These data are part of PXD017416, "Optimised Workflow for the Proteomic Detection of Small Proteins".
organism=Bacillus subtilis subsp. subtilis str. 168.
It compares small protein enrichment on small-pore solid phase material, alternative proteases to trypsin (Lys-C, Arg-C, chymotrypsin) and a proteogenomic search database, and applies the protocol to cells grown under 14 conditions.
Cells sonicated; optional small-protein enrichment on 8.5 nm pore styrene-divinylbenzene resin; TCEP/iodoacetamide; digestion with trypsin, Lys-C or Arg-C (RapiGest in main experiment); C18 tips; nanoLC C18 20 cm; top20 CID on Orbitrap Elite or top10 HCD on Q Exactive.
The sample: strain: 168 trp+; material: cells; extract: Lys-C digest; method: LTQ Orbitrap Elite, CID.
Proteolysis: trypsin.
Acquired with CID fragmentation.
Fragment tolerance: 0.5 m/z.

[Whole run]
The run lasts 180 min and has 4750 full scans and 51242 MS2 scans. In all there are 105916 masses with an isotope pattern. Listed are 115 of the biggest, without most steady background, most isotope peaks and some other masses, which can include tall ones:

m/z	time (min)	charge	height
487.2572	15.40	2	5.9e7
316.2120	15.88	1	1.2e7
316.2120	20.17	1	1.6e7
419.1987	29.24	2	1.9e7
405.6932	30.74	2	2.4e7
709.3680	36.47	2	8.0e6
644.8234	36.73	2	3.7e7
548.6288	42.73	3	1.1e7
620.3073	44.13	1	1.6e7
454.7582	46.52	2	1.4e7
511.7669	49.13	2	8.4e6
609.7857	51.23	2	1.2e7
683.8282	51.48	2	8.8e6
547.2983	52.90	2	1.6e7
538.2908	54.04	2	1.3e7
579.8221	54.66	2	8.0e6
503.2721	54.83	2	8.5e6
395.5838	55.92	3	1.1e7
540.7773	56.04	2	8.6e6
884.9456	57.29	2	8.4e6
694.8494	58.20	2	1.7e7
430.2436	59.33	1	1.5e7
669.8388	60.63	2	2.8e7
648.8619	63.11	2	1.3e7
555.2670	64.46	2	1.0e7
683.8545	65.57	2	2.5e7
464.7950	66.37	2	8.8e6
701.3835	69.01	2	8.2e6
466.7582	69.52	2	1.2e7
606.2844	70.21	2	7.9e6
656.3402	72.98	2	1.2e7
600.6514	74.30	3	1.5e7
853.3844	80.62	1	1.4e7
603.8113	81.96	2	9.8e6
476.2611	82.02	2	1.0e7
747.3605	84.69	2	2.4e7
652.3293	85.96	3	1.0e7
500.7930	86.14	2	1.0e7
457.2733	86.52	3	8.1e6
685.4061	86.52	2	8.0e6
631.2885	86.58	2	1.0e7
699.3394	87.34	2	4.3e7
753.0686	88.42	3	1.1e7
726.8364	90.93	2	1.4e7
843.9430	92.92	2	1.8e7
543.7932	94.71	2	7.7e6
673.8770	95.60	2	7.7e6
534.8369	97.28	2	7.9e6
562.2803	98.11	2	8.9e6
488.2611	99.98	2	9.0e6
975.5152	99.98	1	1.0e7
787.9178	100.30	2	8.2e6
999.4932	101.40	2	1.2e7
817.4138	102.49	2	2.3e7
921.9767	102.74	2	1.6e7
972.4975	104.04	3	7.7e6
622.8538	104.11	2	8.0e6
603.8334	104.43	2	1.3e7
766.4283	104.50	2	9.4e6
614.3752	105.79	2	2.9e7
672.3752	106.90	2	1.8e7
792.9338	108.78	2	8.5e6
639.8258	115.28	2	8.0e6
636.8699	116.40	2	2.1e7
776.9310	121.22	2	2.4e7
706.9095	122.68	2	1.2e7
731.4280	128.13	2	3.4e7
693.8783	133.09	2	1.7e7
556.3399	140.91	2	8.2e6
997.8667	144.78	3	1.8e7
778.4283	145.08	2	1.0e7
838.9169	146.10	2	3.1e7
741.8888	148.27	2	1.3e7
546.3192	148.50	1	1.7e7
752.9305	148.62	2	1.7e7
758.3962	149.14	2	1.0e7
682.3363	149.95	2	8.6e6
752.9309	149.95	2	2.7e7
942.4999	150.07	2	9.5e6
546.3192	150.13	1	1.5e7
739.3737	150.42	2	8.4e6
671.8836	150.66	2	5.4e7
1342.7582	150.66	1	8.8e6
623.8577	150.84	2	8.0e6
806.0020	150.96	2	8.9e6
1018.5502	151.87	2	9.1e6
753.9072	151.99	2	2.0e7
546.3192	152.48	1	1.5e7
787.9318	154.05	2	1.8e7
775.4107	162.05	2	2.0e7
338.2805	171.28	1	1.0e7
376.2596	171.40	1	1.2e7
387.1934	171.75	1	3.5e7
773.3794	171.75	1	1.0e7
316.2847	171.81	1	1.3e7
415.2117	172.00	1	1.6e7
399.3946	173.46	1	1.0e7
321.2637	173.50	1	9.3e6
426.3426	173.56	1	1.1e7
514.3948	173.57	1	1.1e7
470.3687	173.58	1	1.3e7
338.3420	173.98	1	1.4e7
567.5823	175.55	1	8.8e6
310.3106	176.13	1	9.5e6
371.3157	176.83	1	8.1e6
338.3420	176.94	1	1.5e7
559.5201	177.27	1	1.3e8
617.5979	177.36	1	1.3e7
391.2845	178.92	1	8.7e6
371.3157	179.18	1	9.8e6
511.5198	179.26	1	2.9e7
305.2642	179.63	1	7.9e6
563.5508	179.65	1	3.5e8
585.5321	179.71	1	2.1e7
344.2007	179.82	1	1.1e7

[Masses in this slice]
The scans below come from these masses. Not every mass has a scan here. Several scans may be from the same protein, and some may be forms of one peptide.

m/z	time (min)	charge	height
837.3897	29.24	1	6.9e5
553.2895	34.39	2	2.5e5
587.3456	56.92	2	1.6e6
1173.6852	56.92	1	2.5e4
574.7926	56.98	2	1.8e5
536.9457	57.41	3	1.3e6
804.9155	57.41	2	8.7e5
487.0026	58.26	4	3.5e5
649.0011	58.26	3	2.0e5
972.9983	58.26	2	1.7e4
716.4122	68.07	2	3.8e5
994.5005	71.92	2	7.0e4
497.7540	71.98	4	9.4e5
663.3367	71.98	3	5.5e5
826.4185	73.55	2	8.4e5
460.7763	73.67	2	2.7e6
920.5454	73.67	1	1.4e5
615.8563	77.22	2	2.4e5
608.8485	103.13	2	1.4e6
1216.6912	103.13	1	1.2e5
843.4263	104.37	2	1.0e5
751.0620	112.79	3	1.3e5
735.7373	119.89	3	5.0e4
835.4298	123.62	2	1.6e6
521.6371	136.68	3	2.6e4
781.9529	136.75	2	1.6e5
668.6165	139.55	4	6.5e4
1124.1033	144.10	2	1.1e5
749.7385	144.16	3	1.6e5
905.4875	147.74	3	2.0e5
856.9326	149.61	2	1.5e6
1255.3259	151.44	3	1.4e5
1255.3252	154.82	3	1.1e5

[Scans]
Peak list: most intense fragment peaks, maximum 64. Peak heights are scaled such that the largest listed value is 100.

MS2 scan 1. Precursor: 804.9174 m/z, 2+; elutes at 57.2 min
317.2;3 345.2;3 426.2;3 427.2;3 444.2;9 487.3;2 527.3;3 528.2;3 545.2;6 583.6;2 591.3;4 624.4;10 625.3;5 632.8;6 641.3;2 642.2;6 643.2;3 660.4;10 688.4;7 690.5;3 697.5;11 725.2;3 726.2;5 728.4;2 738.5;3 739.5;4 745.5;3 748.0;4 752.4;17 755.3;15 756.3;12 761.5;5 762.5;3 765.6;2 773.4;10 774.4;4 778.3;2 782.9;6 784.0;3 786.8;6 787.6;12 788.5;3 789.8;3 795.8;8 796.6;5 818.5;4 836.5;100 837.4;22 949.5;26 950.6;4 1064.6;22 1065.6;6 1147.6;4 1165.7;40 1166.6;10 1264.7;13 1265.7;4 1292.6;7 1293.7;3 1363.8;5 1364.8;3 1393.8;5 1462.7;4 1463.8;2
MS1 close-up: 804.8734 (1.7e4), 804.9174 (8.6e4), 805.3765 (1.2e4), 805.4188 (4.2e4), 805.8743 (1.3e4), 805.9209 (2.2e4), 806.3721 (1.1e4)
Marked peaks:
b3	345.2
b4-H2O	426.2
b4	444.2
y5	487.3
b5-H2O	527.3
b5-NH3	528.2
b5	545.2
y6	624.4
b6-H2O	642.2
b6	660.4
y13^2	697.5
y14^2	748.0
b7-H2O	755.3
b7	773.4
b7 M+1	774.4
y8-H2O	818.5
y8	836.5
y8 M+1	837.4
y9	949.5
y9 M+1	950.6
y10	1064.6
y10 M+1	1065.6
y11-H2O	1147.6
y11	1165.7
y11 M+1	1166.6
y12	1264.7
y12 M+1	1265.7
b12	1292.6
b12 M+1	1293.7
b13	1363.8
b13 M+1	1364.8
y13	1393.8
b14	1462.7
b14 M+1	1463.8
Peptide: NTEVTDIPDHAVAVK
Estimated probability: 99%
Protein: Acetate kinase (ackA, P37877)

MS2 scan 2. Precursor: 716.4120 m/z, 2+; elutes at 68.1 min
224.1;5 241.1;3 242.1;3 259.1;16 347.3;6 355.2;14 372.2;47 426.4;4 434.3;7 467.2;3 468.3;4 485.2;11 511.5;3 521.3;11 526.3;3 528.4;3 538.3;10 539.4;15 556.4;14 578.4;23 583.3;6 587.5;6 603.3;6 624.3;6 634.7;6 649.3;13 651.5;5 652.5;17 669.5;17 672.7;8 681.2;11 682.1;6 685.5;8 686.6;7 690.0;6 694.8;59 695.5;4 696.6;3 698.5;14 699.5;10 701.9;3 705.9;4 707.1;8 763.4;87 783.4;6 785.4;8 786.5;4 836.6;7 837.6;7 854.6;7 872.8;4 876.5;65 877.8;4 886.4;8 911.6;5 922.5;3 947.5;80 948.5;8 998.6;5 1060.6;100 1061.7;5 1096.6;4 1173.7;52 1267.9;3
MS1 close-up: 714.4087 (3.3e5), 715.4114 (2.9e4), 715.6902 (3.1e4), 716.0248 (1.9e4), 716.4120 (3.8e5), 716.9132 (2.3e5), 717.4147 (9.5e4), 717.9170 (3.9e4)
Marked peaks:
b2-H2O	241.1
b2	259.1
y3	347.3
b3-NH3	355.2
b3	372.2
y4	434.3
b4-H2O	467.2
b4-NH3	468.3
b4	485.2
y5	521.3
a5	528.4
b5-H2O	538.3
b5-NH3	539.4
b5	556.4
y6	578.4
y7	649.3
b6-H2O	651.5
b6-NH3	652.5
b6	669.5
y13^2	672.7
y8	763.4
b7	783.4
b8-H2O	836.6
b8	854.6
y9	876.5
b9	911.6
y10	947.5
y10 M+1	948.5
b10	998.6
y11	1060.6
y11 M+1	1061.7
y12	1173.7
Peptide: SK(+43.01)IIAINAGSSSLK
Estimated probability: 85%
Protein: Acetate kinase (ackA, P37877)

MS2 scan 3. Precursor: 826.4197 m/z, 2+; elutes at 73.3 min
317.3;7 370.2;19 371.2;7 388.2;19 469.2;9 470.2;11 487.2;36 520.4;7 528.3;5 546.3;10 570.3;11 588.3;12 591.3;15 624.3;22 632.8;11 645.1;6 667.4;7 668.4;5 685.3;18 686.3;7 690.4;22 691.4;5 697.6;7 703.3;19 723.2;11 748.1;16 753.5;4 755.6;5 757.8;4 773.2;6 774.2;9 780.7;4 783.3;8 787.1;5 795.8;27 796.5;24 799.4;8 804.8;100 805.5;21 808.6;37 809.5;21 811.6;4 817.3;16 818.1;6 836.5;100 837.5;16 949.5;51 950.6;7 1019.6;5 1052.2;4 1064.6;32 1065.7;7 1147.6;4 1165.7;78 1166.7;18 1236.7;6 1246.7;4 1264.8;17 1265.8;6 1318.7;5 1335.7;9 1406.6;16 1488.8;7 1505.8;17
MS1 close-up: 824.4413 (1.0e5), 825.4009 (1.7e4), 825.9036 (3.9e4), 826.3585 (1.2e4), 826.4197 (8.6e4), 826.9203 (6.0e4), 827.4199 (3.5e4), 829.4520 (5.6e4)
Compared with scan 1, the neutral mass is about 43.00 Da heavier. Shared peaks include that scan's y6, y8, y9, y10, y11, y12, y13^2 and y14^2. Shifted by that mass: scan 1's b3 to 388.2, b4 to 487.2, b5 to 588.3, b6 to 703.3, b12 to 1335.7.
Marked peaks:
y3	317.3
b3-H2O	370.2
b3	388.2
b4-H2O	469.2
b4-NH3	470.2
b4	487.2
b5-H2O	570.3
b5	588.3
y6	624.3
y12^2	632.8
b6-H2O	685.3
y13^2	697.6
b6	703.3
y14^2	748.1
b14^2	753.5
b7-NH3	799.4
p-H2O^2	817.3
y8	836.5
y8 M+1	837.5
y9	949.5
y9 M+1	950.6
y10	1064.6
y10 M+1	1065.7
y11	1165.7
y11 M+1	1166.7
b11	1236.7
y12-H2O	1246.7
y12	1264.8
y12 M+1	1265.8
b12-NH3	1318.7
b12	1335.7
b13	1406.6
b14-NH3	1488.8
b14	1505.8
Peptide: (+43.01)-NTEVTDIPDHAVAVK
Estimated probability: 85%
Protein: Acetate kinase (ackA, P37877)

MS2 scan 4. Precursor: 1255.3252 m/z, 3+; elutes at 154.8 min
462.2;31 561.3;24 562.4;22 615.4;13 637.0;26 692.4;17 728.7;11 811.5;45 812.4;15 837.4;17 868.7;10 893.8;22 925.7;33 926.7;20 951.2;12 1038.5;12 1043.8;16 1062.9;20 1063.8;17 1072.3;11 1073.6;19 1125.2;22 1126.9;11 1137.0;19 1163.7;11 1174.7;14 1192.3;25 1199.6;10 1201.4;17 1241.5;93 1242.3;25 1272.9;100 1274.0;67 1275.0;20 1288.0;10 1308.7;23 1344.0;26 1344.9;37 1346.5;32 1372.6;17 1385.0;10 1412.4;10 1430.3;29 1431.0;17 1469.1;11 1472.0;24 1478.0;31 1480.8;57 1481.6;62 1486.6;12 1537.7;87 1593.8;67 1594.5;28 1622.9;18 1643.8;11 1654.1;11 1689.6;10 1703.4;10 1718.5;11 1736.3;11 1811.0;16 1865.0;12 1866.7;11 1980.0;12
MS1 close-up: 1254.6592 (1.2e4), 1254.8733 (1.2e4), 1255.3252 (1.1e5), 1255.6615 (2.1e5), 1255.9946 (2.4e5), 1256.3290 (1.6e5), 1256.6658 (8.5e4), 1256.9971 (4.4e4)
Marked peaks:
b4-H2O	462.2
b5-H2O	561.3
y12^2	637.0
b6	692.4
y8 or b14^2	811.5
y16^2	837.4
y17^2	893.8
y9	925.7
y9 M+1	926.7
y18^2	951.2
y10 or y29^3	1062.9
y20^2	1072.3
y21^2	1137.0
y12	1272.9
y12 M+1	1274.0
y13	1344.0
y25^2	1372.6
y26^2	1430.3
y29^2	1593.8
Peptide: (+43.01)-FSDSVLLTDETIKEIEDISELAPLHNPANIVGIK
Estimated probability: 35%
Protein: Acetate kinase (ackA, P37877), if the peptide is right

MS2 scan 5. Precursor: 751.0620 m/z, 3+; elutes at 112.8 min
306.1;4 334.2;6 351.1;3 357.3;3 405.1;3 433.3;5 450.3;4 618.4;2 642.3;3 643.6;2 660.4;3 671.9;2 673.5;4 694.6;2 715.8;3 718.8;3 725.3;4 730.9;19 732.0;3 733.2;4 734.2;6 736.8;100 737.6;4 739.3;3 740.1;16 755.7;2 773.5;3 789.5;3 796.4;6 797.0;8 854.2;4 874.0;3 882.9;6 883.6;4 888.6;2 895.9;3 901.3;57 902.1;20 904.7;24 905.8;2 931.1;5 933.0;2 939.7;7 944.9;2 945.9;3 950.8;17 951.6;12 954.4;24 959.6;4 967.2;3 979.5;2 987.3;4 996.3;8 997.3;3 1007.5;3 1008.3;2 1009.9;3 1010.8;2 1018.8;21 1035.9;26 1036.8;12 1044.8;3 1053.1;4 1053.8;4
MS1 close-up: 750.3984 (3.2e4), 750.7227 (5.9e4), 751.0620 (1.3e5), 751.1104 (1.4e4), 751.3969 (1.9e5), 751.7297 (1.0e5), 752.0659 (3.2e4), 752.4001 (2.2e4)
Marked peaks:
y5	618.4
b6-H2O	642.3
y13-H2O^2	730.9
y13^2	740.1
b7	773.5
y6	789.5
y7	888.6
y16^2	904.7
y17^2	954.4
y8	959.6
y18^2	1018.8
Peptide: NTEVTDIPDHAVAVK(+43.01)MLLNK
Estimated probability: 90%
Protein: Acetate kinase (ackA, P37877)

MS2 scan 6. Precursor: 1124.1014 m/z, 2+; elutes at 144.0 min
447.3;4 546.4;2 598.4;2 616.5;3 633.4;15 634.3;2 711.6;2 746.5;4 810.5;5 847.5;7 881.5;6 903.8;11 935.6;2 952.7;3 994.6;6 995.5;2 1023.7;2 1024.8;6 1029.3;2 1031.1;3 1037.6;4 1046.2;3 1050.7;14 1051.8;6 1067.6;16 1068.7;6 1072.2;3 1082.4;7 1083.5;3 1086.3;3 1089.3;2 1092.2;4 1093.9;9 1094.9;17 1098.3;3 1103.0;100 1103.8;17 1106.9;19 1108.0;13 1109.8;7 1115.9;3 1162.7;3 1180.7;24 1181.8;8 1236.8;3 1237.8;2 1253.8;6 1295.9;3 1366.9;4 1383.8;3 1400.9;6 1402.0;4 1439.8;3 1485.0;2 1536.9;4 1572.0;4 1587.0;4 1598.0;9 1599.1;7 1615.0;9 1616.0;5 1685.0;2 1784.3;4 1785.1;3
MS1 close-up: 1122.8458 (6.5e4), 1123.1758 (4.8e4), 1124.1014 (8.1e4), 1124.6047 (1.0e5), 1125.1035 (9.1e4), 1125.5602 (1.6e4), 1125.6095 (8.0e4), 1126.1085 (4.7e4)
Marked peaks:
y4	447.3
y5	546.4
b5	598.4
y6-NH3	616.5
y6	633.4
y6 M+1	634.3
b6	711.6
y7	746.5
y8	847.5
b8	881.5
y17^2	903.8
b9-NH3	935.6
b9	952.7
y9	994.6
y9 M+1	995.5
b10-NH3	1050.7
b10-NH3 M+1	1051.8
b10	1067.6
b10 M+1	1068.7
y11-H2O	1162.7
y11	1180.7
y11 M+1	1181.8
b12-NH3	1236.8
b12-NH3 M+1	1237.8
b12	1253.8
y12	1295.9
b13-NH3	1383.8
b13	1400.9
b13 M+1	1402.0
b14-NH3	1485.0
y15	1536.9
a15	1587.0
b15-NH3	1598.0
b15-NH3 M+1	1599.1
b15	1615.0
b15 M+1	1616.0
b16-NH3	1685.0
Peptide: (+43.01)-GLVERIGIADSVFTISVNGEK
Estimated probability: 80%
Protein: Acetate kinase (ackA, P37877), if the peptide is right

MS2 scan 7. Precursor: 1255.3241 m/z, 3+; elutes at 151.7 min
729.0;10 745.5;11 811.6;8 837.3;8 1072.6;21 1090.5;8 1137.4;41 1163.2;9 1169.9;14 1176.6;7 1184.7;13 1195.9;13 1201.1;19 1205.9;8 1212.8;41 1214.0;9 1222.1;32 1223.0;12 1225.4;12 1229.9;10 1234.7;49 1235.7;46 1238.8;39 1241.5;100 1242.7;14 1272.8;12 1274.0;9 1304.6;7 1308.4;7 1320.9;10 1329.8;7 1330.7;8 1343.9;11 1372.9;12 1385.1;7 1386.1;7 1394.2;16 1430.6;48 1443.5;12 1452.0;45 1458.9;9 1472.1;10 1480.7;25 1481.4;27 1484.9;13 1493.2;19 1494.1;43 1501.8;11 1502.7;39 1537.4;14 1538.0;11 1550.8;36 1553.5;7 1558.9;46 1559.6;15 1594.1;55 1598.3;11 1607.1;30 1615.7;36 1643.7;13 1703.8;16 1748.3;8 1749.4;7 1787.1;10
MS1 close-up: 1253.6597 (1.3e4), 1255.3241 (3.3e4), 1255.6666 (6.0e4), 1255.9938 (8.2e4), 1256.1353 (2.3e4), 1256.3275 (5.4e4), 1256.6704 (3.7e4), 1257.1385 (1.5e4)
Marked peaks:
y14^2	729.0
y16^2	837.3
y20^2	1072.6
b19^2 or b10-NH3	1090.5
y22^2	1222.1
y12	1272.8
y12 M+1	1274.0
y13	1343.9
y25^2	1394.2
y27^2	1501.8
Peptide: FSDSVLLTDETIK(+43.01)EIEDISELAPLHNPANIVGIK
Estimated probability: 25%
Runners-up: (+43.01)-FSDSVLLTDETIKEIEDISELAPLHNPANIVGIK - 10%
Protein: Acetate kinase (ackA, P37877), if the peptide is right

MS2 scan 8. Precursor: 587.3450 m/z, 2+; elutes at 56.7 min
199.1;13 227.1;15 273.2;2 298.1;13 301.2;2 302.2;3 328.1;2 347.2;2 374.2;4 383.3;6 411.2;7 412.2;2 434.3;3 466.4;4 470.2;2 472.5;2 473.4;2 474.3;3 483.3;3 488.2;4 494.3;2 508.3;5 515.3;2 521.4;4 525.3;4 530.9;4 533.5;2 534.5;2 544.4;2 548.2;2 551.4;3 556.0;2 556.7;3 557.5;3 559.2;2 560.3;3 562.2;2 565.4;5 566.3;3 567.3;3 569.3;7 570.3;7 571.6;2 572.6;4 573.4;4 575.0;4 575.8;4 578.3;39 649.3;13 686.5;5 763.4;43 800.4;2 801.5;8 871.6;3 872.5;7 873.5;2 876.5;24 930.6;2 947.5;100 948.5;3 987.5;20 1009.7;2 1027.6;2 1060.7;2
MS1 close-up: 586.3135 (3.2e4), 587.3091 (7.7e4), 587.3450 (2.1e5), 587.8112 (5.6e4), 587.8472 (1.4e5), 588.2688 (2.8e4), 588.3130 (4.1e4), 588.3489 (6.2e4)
Relative to scan 2, this peptide measures about 258.13 Da lighter. Shared peaks include that scan's y4, y5, y6, y7, y8, y9, y10 and y11. Shifted by that mass: that scan's b4 to 227.1 (b2 here), b5 to 298.1 (b3 here), b6 to 411.2 (b4 here), b7 to 525.3 (b5 here).
Marked peaks:
a2	199.1
b2	227.1
b3	298.1
y3	347.2
a4	383.3
b4	411.2
b4 M+1	412.2
y4	434.3
y10^2	474.3
b5-NH3	508.3
y5	521.4
b5	525.3
y11^2	530.9
y6-H2O	560.3
y6	578.3
y7	649.3
y8	763.4
y9	876.5
y10	947.5
y10 M+1	948.5
b11	1027.6
y11	1060.7
Peptide: IIAINAGSSSLK
Estimated probability: 99%
Protein: Acetate kinase (ackA, P37877)

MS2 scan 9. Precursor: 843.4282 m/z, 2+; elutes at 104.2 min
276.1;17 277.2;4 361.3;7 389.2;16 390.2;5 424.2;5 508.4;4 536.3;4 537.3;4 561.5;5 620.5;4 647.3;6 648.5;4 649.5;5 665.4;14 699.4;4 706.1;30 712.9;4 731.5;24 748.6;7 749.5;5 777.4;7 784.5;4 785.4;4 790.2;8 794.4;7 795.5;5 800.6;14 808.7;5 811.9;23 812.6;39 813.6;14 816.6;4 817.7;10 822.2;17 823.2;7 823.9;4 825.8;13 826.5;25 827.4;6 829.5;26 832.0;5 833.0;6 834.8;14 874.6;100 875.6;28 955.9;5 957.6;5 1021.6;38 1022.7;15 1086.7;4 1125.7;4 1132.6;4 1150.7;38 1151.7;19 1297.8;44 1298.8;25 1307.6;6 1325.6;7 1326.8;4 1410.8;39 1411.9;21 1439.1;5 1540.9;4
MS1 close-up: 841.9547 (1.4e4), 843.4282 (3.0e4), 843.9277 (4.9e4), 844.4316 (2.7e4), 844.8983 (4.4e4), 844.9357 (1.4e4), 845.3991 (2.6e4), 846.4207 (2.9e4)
Marked peaks:
b2	276.1
b3	389.2
b3 M+1	390.2
a4	508.4
b4	536.3
y5	561.5
b5-H2O	647.3
y11^2	649.5
b5	665.4
y12^2	706.1
y7	777.4
a6	784.5
b6-H2O	794.4
b6	812.6
b6 M+1	813.6
p-H2O^2	834.8
y8	874.6
y8 M+1	875.6
y9	1021.6
y9 M+1	1022.7
b9	1125.7
y10-H2O	1132.6
y10	1150.7
y10 M+1	1151.7
y11	1297.8
y11 M+1	1298.8
b11-H2O	1307.6
b11	1325.6
b11 M+1	1326.8
y12	1410.8
y12 M+1	1411.9
Peptide: FQLFEM(+15.99)PSETVLTK
Estimated probability: 99%
Protein: Acetate kinase (ackA, P37877)

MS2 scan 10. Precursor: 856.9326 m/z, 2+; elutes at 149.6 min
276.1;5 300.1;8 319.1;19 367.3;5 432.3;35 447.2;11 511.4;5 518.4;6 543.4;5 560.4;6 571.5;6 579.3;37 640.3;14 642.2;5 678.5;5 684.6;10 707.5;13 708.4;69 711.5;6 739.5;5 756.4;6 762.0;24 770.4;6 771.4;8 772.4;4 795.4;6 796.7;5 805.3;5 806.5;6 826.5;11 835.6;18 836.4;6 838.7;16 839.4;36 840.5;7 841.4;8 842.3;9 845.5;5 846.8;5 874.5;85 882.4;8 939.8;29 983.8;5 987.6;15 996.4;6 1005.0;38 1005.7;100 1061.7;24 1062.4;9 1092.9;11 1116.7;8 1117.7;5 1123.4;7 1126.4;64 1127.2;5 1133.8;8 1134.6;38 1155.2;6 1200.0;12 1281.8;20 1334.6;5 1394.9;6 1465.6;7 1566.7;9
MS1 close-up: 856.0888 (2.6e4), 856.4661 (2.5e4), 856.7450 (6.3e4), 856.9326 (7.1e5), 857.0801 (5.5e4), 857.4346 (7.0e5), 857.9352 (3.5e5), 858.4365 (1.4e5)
Marked peaks:
b2	319.1
b3	432.3
y5-H2O	543.4
b4	579.3
b5	708.4
y13^2	762.0
b6	839.4
b6 M+1	840.5
y8	874.5
y9-H2O	987.6
y9	1005.7
y10-H2O	1116.7
y10	1134.6
y11	1281.8
b11-H2O	1334.6
y12	1394.9
b13	1566.7
Peptide: (+43.01)-FQLFEMPSETVLTK
Estimated probability: 90%
Protein: Acetate kinase (ackA, P37877)

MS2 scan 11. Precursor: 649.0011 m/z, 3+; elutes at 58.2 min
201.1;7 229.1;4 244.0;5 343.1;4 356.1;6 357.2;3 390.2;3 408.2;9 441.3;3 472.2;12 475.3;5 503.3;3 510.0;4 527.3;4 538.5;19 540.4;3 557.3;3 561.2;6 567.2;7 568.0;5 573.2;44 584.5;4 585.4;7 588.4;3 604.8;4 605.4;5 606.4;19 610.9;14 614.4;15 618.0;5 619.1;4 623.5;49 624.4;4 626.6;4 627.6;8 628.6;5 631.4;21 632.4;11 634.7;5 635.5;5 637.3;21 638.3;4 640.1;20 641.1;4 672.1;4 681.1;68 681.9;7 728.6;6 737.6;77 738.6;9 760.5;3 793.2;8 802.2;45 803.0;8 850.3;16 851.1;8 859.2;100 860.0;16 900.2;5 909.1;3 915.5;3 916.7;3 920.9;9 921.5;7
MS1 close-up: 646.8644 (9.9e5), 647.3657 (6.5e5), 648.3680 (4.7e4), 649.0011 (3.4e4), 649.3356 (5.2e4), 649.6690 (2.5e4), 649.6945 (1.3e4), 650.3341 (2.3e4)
Marked peaks:
a2	201.1
b2	229.1
b3	343.1
y4	390.2
b4	472.2
y5	527.3
y10^2 or b15^3	538.5
y16^3	573.2
b11^2 or y17^3	610.9
y12-H2O^2	614.4
y12^2	623.5
y13^2	681.1
y14^2	737.6
y15^2	802.2
y16^2	859.2
y17^2	915.5
Peptide: DLNEIDGIGHRVVHGGEK
Estimated probability: 99%
Protein: Acetate kinase (ackA, P37877)

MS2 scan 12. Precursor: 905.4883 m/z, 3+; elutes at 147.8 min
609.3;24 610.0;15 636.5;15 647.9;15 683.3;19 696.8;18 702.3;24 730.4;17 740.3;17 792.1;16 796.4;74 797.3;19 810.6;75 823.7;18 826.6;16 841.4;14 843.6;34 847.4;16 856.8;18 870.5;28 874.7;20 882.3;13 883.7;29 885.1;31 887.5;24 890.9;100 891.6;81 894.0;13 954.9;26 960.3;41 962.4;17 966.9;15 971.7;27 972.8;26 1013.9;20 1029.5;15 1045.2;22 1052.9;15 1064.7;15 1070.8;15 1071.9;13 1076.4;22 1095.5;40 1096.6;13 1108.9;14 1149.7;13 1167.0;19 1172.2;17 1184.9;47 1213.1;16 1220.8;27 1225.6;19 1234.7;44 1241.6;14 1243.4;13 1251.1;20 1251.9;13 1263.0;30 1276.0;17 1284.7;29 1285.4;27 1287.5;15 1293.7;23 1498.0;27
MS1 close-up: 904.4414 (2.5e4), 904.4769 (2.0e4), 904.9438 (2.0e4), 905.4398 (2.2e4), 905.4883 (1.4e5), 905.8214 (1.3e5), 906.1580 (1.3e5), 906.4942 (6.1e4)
Marked peaks:
y6	730.4
b6	796.4
b6 M+1	797.3
y14^2	810.6
y7-NH3	826.6
y7	843.6
y17^2	960.3
y8	971.7
y9	1070.8
b9	1095.5
b9 M+1	1096.6
b10-NH3 or y20-H2O^2	1149.7
b20^2	1184.9
b22^2	1284.7
b13	1498.0
Peptide: (+43.01)-LELRQLPSDASEDFVQILRNVTK
Estimated probability: 70%
Protein: PTS system fructose-specific EIIB component (levE, P26380), if the peptide is right

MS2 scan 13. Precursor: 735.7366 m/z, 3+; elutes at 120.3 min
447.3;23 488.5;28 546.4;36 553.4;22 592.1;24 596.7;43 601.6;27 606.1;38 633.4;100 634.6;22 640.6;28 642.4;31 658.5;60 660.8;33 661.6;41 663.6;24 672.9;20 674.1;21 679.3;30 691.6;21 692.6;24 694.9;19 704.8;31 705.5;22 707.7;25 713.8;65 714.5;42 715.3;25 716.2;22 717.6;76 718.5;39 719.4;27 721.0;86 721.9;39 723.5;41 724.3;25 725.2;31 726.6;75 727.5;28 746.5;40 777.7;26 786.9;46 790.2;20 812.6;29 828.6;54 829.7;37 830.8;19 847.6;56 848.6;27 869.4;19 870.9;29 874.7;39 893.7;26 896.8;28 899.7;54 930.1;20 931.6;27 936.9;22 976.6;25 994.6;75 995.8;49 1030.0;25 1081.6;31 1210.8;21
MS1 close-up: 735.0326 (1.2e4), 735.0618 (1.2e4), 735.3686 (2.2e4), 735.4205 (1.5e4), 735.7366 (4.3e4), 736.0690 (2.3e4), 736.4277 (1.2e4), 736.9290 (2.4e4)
Marked peaks:
y4	447.3
y5	546.4
b12^2	606.1
y6	633.4
y7	746.5
b15-H2O^2	777.7
b15^2	786.9
y8	847.6
y8 M+1	848.6
b18^2	936.9
y9	994.6
b12	1210.8
Peptide: GLVERIGIADSVFTISVNGEK isolated at M+1
Estimated probability: 90%
Protein: Acetate kinase (ackA, P37877)

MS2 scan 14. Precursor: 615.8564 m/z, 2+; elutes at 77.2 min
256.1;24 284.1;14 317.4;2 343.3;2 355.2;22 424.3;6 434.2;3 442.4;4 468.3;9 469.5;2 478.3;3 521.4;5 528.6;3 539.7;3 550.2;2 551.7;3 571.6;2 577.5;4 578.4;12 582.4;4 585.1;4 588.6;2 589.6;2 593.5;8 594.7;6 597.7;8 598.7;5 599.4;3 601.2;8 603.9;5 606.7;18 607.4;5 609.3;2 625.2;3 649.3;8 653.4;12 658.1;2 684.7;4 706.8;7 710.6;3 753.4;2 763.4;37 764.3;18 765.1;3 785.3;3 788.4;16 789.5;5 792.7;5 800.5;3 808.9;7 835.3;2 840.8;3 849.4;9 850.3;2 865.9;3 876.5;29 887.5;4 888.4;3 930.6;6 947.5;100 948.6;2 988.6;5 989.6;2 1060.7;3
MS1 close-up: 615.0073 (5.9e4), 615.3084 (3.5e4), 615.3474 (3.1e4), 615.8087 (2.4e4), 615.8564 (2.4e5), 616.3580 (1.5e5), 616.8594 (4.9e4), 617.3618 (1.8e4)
Compared with scan 8, this peptide measures about 57.02 Da heavier. The peaks in common include that scan's y4, y5, y6, y7, y8, y9, y10 and y11. Shifted by that mass: scan 8's b2 to 284.1, b3 to 355.2, b4 to 468.3, b5 to 582.4.
Marked peaks:
a2	256.1
b2	284.1
b3	355.2
y4	434.2
b4	468.3
b4 M+1	469.5
y5	521.4
y6	578.4
b5	582.4
p-H2O^2	606.7
y7	649.3
b6	653.4
y8	763.4
y8 M+1	764.3
y9	876.5
y10	947.5
y10 M+1	948.6
y11	1060.7
Peptide: (+57.02)-IIAINAGSSSLK
Estimated probability: 85%
Protein: Acetate kinase (ackA, P37877)

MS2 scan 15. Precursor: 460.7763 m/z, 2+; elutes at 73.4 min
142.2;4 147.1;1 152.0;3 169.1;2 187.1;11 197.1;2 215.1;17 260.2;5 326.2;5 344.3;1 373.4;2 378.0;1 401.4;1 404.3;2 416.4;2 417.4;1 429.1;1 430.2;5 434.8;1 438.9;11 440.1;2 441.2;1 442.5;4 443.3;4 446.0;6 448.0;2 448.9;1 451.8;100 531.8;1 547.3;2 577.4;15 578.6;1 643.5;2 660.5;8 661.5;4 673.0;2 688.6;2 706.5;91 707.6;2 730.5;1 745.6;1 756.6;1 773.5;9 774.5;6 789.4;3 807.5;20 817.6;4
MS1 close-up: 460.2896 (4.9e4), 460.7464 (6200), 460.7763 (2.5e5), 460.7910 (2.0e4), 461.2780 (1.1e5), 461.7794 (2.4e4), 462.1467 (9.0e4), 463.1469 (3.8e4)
Marked peaks:
a2	187.1
b2-H2O	197.1
b2	215.1
y2	260.2
b3-H2O	326.2
y4	430.2
p-H2O^2	451.8
y5	577.4
y6	706.5
y6 M+1	707.6
b7	774.5
y7-H2O	789.4
y7	807.5
Peptide: LTEFGIIK
Estimated probability: 99%
Protein: Acetate kinase (ackA, P37877)

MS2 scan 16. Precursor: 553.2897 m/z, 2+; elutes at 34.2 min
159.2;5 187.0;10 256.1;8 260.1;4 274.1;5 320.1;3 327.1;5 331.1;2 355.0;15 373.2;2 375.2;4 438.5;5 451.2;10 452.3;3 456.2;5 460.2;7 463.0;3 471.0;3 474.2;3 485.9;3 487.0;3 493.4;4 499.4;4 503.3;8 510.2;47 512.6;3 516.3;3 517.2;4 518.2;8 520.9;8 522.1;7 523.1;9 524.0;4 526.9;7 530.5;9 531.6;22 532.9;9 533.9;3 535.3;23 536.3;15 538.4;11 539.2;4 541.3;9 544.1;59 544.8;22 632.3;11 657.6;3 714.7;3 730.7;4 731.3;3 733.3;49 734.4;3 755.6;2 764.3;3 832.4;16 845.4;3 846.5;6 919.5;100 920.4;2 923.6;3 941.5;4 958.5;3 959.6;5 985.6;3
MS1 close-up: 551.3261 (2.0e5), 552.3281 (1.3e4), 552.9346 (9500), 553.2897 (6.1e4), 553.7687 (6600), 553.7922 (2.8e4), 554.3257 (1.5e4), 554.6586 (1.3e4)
Marked peaks:
a2	159.2
b2	187.0
b3-H2O	256.1
y2	260.1
b3	274.1
b4	373.2
y3	375.2
y8-H2O^2	451.2
b5-H2O	456.2
y8^2	460.2
b5	474.2
y4	503.3
y9^2	510.2
p-H2O^2	544.1
y5	632.3
b7	731.3
y6	733.3
y6 M+1	734.4
y7	832.4
b8	846.5
y8	919.5
y8 M+1	920.4
b9-H2O	941.5
b9	959.6
Peptide: SVSVTEQDIK
Estimated probability: 99%
Protein: PTS system fructose-specific EIIB component (levE, P26380)

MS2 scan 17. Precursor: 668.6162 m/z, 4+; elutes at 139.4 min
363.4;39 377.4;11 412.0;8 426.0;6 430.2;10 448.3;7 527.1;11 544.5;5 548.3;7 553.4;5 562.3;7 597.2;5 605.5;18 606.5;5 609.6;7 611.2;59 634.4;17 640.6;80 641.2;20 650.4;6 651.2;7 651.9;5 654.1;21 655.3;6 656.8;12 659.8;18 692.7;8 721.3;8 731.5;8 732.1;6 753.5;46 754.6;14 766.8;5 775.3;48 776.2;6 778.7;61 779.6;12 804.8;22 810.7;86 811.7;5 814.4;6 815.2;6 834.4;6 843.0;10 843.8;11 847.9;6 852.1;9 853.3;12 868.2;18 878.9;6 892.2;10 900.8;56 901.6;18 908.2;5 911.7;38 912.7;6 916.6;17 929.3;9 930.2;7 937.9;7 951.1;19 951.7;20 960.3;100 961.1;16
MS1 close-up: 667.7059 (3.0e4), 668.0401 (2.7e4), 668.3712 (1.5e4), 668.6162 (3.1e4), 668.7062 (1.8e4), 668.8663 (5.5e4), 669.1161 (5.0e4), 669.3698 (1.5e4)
Marked peaks:
b6^2	377.4
y17^3 or b5	640.6
y12^2	731.5
b6	753.5
b6 M+1	754.6
y13^2	775.3
y14^2 or y21^3	810.7
y7	843.8
y15^2	868.2
y16^2	911.7
y17^2	960.3
Peptide: LELRQLPSDASEDFVQILRNVTK
Estimated probability: 99%
Protein: PTS system fructose-specific EIIB component (levE, P26380)

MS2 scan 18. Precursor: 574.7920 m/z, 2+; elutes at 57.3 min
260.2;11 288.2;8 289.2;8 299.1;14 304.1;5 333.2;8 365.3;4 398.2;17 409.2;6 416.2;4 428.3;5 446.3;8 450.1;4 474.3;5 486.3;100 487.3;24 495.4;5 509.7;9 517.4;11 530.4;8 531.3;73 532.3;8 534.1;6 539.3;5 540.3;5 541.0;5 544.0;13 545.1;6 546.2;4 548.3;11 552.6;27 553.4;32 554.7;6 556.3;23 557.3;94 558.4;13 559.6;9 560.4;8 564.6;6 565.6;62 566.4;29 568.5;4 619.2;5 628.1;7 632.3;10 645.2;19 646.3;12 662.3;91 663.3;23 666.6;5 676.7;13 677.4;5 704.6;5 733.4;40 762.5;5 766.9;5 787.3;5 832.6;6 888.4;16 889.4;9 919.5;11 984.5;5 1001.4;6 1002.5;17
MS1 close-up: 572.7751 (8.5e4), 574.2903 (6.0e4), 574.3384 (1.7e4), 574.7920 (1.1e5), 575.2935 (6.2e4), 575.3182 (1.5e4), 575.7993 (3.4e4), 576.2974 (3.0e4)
Compared with scan 16, the neutral mass is about 43.00 Da heavier. Shared peaks include scan 16's y2, y5, y6, y7, y8 and y9^2. Shifted by that mass: that scan's b4 to 416.2, b5 to 517.4, b9 to 1002.5.
Marked peaks:
y2	260.2
b3-H2O	299.1
b4-H2O	398.2
b4	416.2
y4-NH3	486.3
y4-NH3 M+1	487.3
y9^2	509.7
b5	517.4
p-H2O^2	565.6
y5	632.3
y6	733.4
y7	832.6
y8	919.5
b9-H2O	984.5
b9	1002.5
Peptide: (+43.01)-SVSVTEQDIK
Estimated probability: 85%
Protein: PTS system fructose-specific EIIB component (levE, P26380)

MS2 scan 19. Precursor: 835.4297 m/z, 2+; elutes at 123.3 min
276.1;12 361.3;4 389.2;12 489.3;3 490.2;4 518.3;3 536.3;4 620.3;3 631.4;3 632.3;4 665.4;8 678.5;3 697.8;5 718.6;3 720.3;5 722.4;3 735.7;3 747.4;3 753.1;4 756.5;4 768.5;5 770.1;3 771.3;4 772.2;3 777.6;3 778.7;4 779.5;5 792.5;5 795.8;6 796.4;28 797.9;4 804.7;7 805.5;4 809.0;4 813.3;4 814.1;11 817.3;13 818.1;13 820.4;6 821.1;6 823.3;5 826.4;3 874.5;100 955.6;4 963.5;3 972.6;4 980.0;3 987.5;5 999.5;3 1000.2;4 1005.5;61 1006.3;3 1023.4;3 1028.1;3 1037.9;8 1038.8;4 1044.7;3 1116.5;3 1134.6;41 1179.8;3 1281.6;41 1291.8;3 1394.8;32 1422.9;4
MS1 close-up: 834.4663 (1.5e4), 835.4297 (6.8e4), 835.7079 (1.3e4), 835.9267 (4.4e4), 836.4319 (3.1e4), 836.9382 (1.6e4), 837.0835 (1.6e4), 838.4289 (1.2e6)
Relative to scan 9, the neutral mass is about 16.00 Da lighter. Recurring here: that scan's b2, b3, b4, b5 and y8. Moved by the same mass: scan 9's b6 to 796.4, y9 to 1005.5, y10 to 1134.6, y11 to 1281.6, y12 to 1394.8.
Marked peaks:
b2	276.1
b3	389.2
b4-H2O	518.3
b4	536.3
b5	665.4
b6	796.4
y8	874.5
b8-NH3	963.5
y9-H2O	987.5
y9	1005.5
y10-H2O	1116.5
y10	1134.6
y11	1281.6
y12	1394.8
Peptide: FQLFEMPSETVLTK
Estimated probability: 99%
Protein: Acetate kinase (ackA, P37877)

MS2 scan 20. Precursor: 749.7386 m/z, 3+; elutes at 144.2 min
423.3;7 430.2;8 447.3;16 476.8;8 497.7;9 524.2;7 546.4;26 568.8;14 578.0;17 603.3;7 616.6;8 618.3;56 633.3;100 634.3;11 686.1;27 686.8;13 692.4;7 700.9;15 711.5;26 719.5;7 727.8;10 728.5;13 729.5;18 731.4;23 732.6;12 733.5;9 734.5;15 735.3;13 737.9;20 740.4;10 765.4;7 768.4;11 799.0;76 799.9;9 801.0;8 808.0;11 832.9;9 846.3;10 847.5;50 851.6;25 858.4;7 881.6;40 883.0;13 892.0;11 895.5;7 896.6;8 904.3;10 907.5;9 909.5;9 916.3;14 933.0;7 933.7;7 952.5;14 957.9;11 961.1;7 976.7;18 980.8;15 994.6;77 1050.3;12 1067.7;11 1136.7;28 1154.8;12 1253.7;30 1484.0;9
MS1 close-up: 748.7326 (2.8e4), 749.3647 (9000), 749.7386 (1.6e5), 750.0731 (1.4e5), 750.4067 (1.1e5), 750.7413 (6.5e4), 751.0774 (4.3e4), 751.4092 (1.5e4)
Marked peaks:
y4-NH3	430.2
y4	447.3
b9^2	476.8
y5	546.4
b11-H2O^2	568.8
b11^2	578.0
b12-H2O^2	618.3
y6	633.3
y6 M+1	634.3
b13^2	700.9
b6	711.5
y14^2	740.4
b7	768.4
b15-H2O^2	799.0
b15^2	808.0
y8	847.5
b16^2	851.6
b8	881.6
b9	952.5
b18^2	957.9
y9	994.6
b10	1067.7
b12	1253.7
Peptide: (+43.01)-GLVERIGIADSVFTISVNGEK
Estimated probability: 65%
Protein: Acetate kinase (ackA, P37877), if the peptide is right

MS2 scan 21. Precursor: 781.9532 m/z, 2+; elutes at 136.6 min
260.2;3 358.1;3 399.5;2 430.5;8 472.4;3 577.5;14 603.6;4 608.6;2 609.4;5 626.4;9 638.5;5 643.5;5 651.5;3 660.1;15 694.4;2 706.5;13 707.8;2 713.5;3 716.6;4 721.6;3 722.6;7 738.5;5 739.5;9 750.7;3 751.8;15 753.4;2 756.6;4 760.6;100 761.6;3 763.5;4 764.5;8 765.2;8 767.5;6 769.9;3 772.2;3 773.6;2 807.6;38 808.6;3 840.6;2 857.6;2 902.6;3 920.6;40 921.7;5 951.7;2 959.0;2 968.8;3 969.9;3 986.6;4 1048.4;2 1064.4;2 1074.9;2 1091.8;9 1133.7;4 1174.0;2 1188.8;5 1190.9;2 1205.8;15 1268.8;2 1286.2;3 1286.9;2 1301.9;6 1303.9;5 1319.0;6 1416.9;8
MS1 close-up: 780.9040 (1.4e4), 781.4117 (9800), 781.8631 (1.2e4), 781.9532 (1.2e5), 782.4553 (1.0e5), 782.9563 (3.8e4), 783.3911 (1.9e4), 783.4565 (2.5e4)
Compared with scan 15, this peptide measures about 642.35 Da heavier. Shared peaks include that scan's y2, y4, y5, y6 and y7. Shifted by that mass: scan 15's b2 to 857.6 (b7 here), b7 to 1416.9 (b12 here).
Marked peaks:
y2	260.2
y4	430.5
b4	472.4
y5	577.5
y10^2	603.6
b5-NH3	626.4
b5	643.5
y11^2	660.1
y6	706.5
y12^2	716.6
b6-H2O	738.5
b6-NH3	739.5
b6	756.6
y7	807.6
y7 M+1	808.6
b7-NH3	840.6
b7	857.6
y8-H2O	902.6
y8	920.6
y8 M+1	921.7
b8	986.6
y9	1091.8
b9	1133.7
y10-NH3	1188.8
b10	1190.9
y10	1205.8
y11-NH3	1301.9
b11	1303.9
y11	1319.0
b12	1416.9
Peptide: MLLNK(+43.01)LTEFGIIK
Estimated probability: 90%
Protein: Acetate kinase (ackA, P37877)

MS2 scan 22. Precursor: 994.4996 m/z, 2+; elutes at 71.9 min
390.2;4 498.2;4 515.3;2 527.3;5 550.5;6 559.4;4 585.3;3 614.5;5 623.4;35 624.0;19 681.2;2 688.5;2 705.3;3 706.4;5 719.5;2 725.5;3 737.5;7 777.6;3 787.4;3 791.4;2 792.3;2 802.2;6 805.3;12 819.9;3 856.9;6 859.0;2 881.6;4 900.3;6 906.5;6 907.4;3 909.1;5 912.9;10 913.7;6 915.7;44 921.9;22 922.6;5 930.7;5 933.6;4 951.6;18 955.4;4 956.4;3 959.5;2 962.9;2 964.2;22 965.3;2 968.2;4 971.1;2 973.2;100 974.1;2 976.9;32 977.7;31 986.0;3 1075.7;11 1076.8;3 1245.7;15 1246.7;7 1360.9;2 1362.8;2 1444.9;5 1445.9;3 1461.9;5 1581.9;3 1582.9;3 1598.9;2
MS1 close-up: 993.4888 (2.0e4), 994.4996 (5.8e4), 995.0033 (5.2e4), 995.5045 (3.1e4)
Compared with scan 11, the neutral mass is about 43.00 Da heavier. Shared peaks include that scan's y4, y5, y12^2, y13^2, y14^2, y15^2 and y17^2. Moved by the same mass: scan 11's b4 to 515.3.
Marked peaks:
y4	390.2
b4-NH3	498.2
b4	515.3
y5	527.3
y12^2	623.4
y13^2	681.2
y14^2	737.5
y15^2	802.2
y8	881.6
y17^2	915.7
b17^2	921.9
y10	1075.7
y10 M+1	1076.8
y12 or b11-H2O	1245.7
y13	1360.9
b12	1362.8
b13-NH3	1444.9
b13-NH3 M+1	1445.9
b13	1461.9
b14-NH3	1581.9
b14-NH3 M+1	1582.9
b14	1598.9
Peptide: (+43.01)-DLNEIDGIGHRVVHGGEK
Estimated probability: 85%
Protein: Acetate kinase (ackA, P37877)

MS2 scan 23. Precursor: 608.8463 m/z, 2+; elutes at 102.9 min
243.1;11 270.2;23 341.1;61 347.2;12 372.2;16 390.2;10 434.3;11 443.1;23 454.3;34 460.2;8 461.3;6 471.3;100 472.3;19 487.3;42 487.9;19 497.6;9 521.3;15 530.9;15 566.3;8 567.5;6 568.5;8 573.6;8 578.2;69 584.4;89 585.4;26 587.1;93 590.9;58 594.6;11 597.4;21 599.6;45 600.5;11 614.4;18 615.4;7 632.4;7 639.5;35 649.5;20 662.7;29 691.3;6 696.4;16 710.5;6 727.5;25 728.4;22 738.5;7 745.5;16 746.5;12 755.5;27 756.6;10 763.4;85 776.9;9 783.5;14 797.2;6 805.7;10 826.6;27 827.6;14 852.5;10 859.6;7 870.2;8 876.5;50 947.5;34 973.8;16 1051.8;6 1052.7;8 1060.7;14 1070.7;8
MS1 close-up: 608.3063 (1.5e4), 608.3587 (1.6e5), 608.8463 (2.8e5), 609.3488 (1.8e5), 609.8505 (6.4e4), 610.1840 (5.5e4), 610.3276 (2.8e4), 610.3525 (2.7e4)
Against scan 14, the neutral mass is about 14.02 Da lighter. Shared peaks include scan 14's y4, y5, y6, y7, y8, y9, y10 and y11. Shifted by that mass: that scan's b2 to 270.2, b3 to 341.1, b4 to 454.3, b5 to 568.5, b6 to 639.5.
Marked peaks:
b2	270.2
b3	341.1
y3	347.2
y4	434.3
b4	454.3
y5	521.3
y11^2	530.9
b5	568.5
y6	578.2
p-H2O^2	599.6
y7-NH3	632.4
b6	639.5
y7	649.5
b7	696.4
a8	755.5
y8	763.4
b8	783.5
b9-H2O	852.5
y9-NH3	859.6
y9	876.5
y10	947.5
y11	1060.7
b11	1070.7
Peptide: (+43.01)-IIAINAGSSSLK
Estimated probability: 90%
Protein: Acetate kinase (ackA, P37877)

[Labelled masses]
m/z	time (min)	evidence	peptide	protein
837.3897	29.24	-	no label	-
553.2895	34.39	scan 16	SVSVTEQDIK	levE
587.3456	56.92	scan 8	IIAINAGSSSLK	ackA
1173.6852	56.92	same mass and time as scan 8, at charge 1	IIAINAGSSSLK	ackA
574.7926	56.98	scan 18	(+43.01)-SVSVTEQDIK	levE
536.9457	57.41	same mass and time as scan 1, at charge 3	NTEVTDIPDHAVAVK	ackA
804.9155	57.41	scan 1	NTEVTDIPDHAVAVK	ackA
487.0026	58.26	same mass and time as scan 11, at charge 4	DLNEIDGIGHRVVHGGEK	ackA
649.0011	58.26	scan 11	DLNEIDGIGHRVVHGGEK	ackA
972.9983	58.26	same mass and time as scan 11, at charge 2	DLNEIDGIGHRVVHGGEK	ackA
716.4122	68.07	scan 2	SK(+43.01)IIAINAGSSSLK	ackA
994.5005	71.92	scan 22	(+43.01)-DLNEIDGIGHRVVHGGEK	ackA
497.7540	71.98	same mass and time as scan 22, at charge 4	(+43.01)-DLNEIDGIGHRVVHGGEK	ackA
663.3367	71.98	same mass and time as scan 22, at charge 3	(+43.01)-DLNEIDGIGHRVVHGGEK	ackA
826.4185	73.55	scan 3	(+43.01)-NTEVTDIPDHAVAVK	ackA
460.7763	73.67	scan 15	LTEFGIIK	ackA
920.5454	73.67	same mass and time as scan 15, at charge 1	LTEFGIIK	ackA
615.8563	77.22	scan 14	(+57.02)-IIAINAGSSSLK	ackA
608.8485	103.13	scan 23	(+43.01)-IIAINAGSSSLK	ackA
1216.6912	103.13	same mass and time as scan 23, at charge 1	(+43.01)-IIAINAGSSSLK	ackA
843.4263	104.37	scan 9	FQLFEM(+15.99)PSETVLTK	ackA
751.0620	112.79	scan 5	NTEVTDIPDHAVAVK(+43.01)MLLNK	ackA
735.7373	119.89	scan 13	GLVERIGIADSVFTISVNGEK isolated at M+1	ackA
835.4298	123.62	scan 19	FQLFEMPSETVLTK	ackA
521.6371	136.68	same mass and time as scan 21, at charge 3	MLLNK(+43.01)LTEFGIIK	ackA
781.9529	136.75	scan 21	MLLNK(+43.01)LTEFGIIK	ackA
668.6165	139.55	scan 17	LELRQLPSDASEDFVQILRNVTK	levE
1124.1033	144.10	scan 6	(+43.01)-GLVERIGIADSVFTISVNGEK (uncertain)	ackA, if the peptide is right
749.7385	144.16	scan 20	(+43.01)-GLVERIGIADSVFTISVNGEK (uncertain)	ackA, if the peptide is right
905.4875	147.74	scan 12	(+43.01)-LELRQLPSDASEDFVQILRNVTK (uncertain)	levE, if the peptide is right
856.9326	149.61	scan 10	(+43.01)-FQLFEMPSETVLTK	ackA
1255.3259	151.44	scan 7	FSDSVLLTDETIK(+43.01)EIEDISELAPLHNPANIVGIK (only a guess)	ackA, if the peptide is right
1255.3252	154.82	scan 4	(+43.01)-FSDSVLLTDETIKEIEDISELAPLHNPANIVGIK (only a guess)	ackA, if the peptide is right

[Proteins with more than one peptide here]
- Scans 1, 2, 3, 5, 8, 9, 10, 11, 13, 14, 15, 19, 21, 22 and 23: 9 peptides of Acetate kinase (ackA, P37877). These scans cover residues 2-96 of its 395 residues. Scans 4, 6, 7 and 20 may belong here too.
- Scans 16, 17 and 18: 2 peptides of PTS system fructose-specific EIIB component (levE, P26380). These scans cover residues 120-129 and 141-163 of its 163 residues. Scan 12 may belong here too.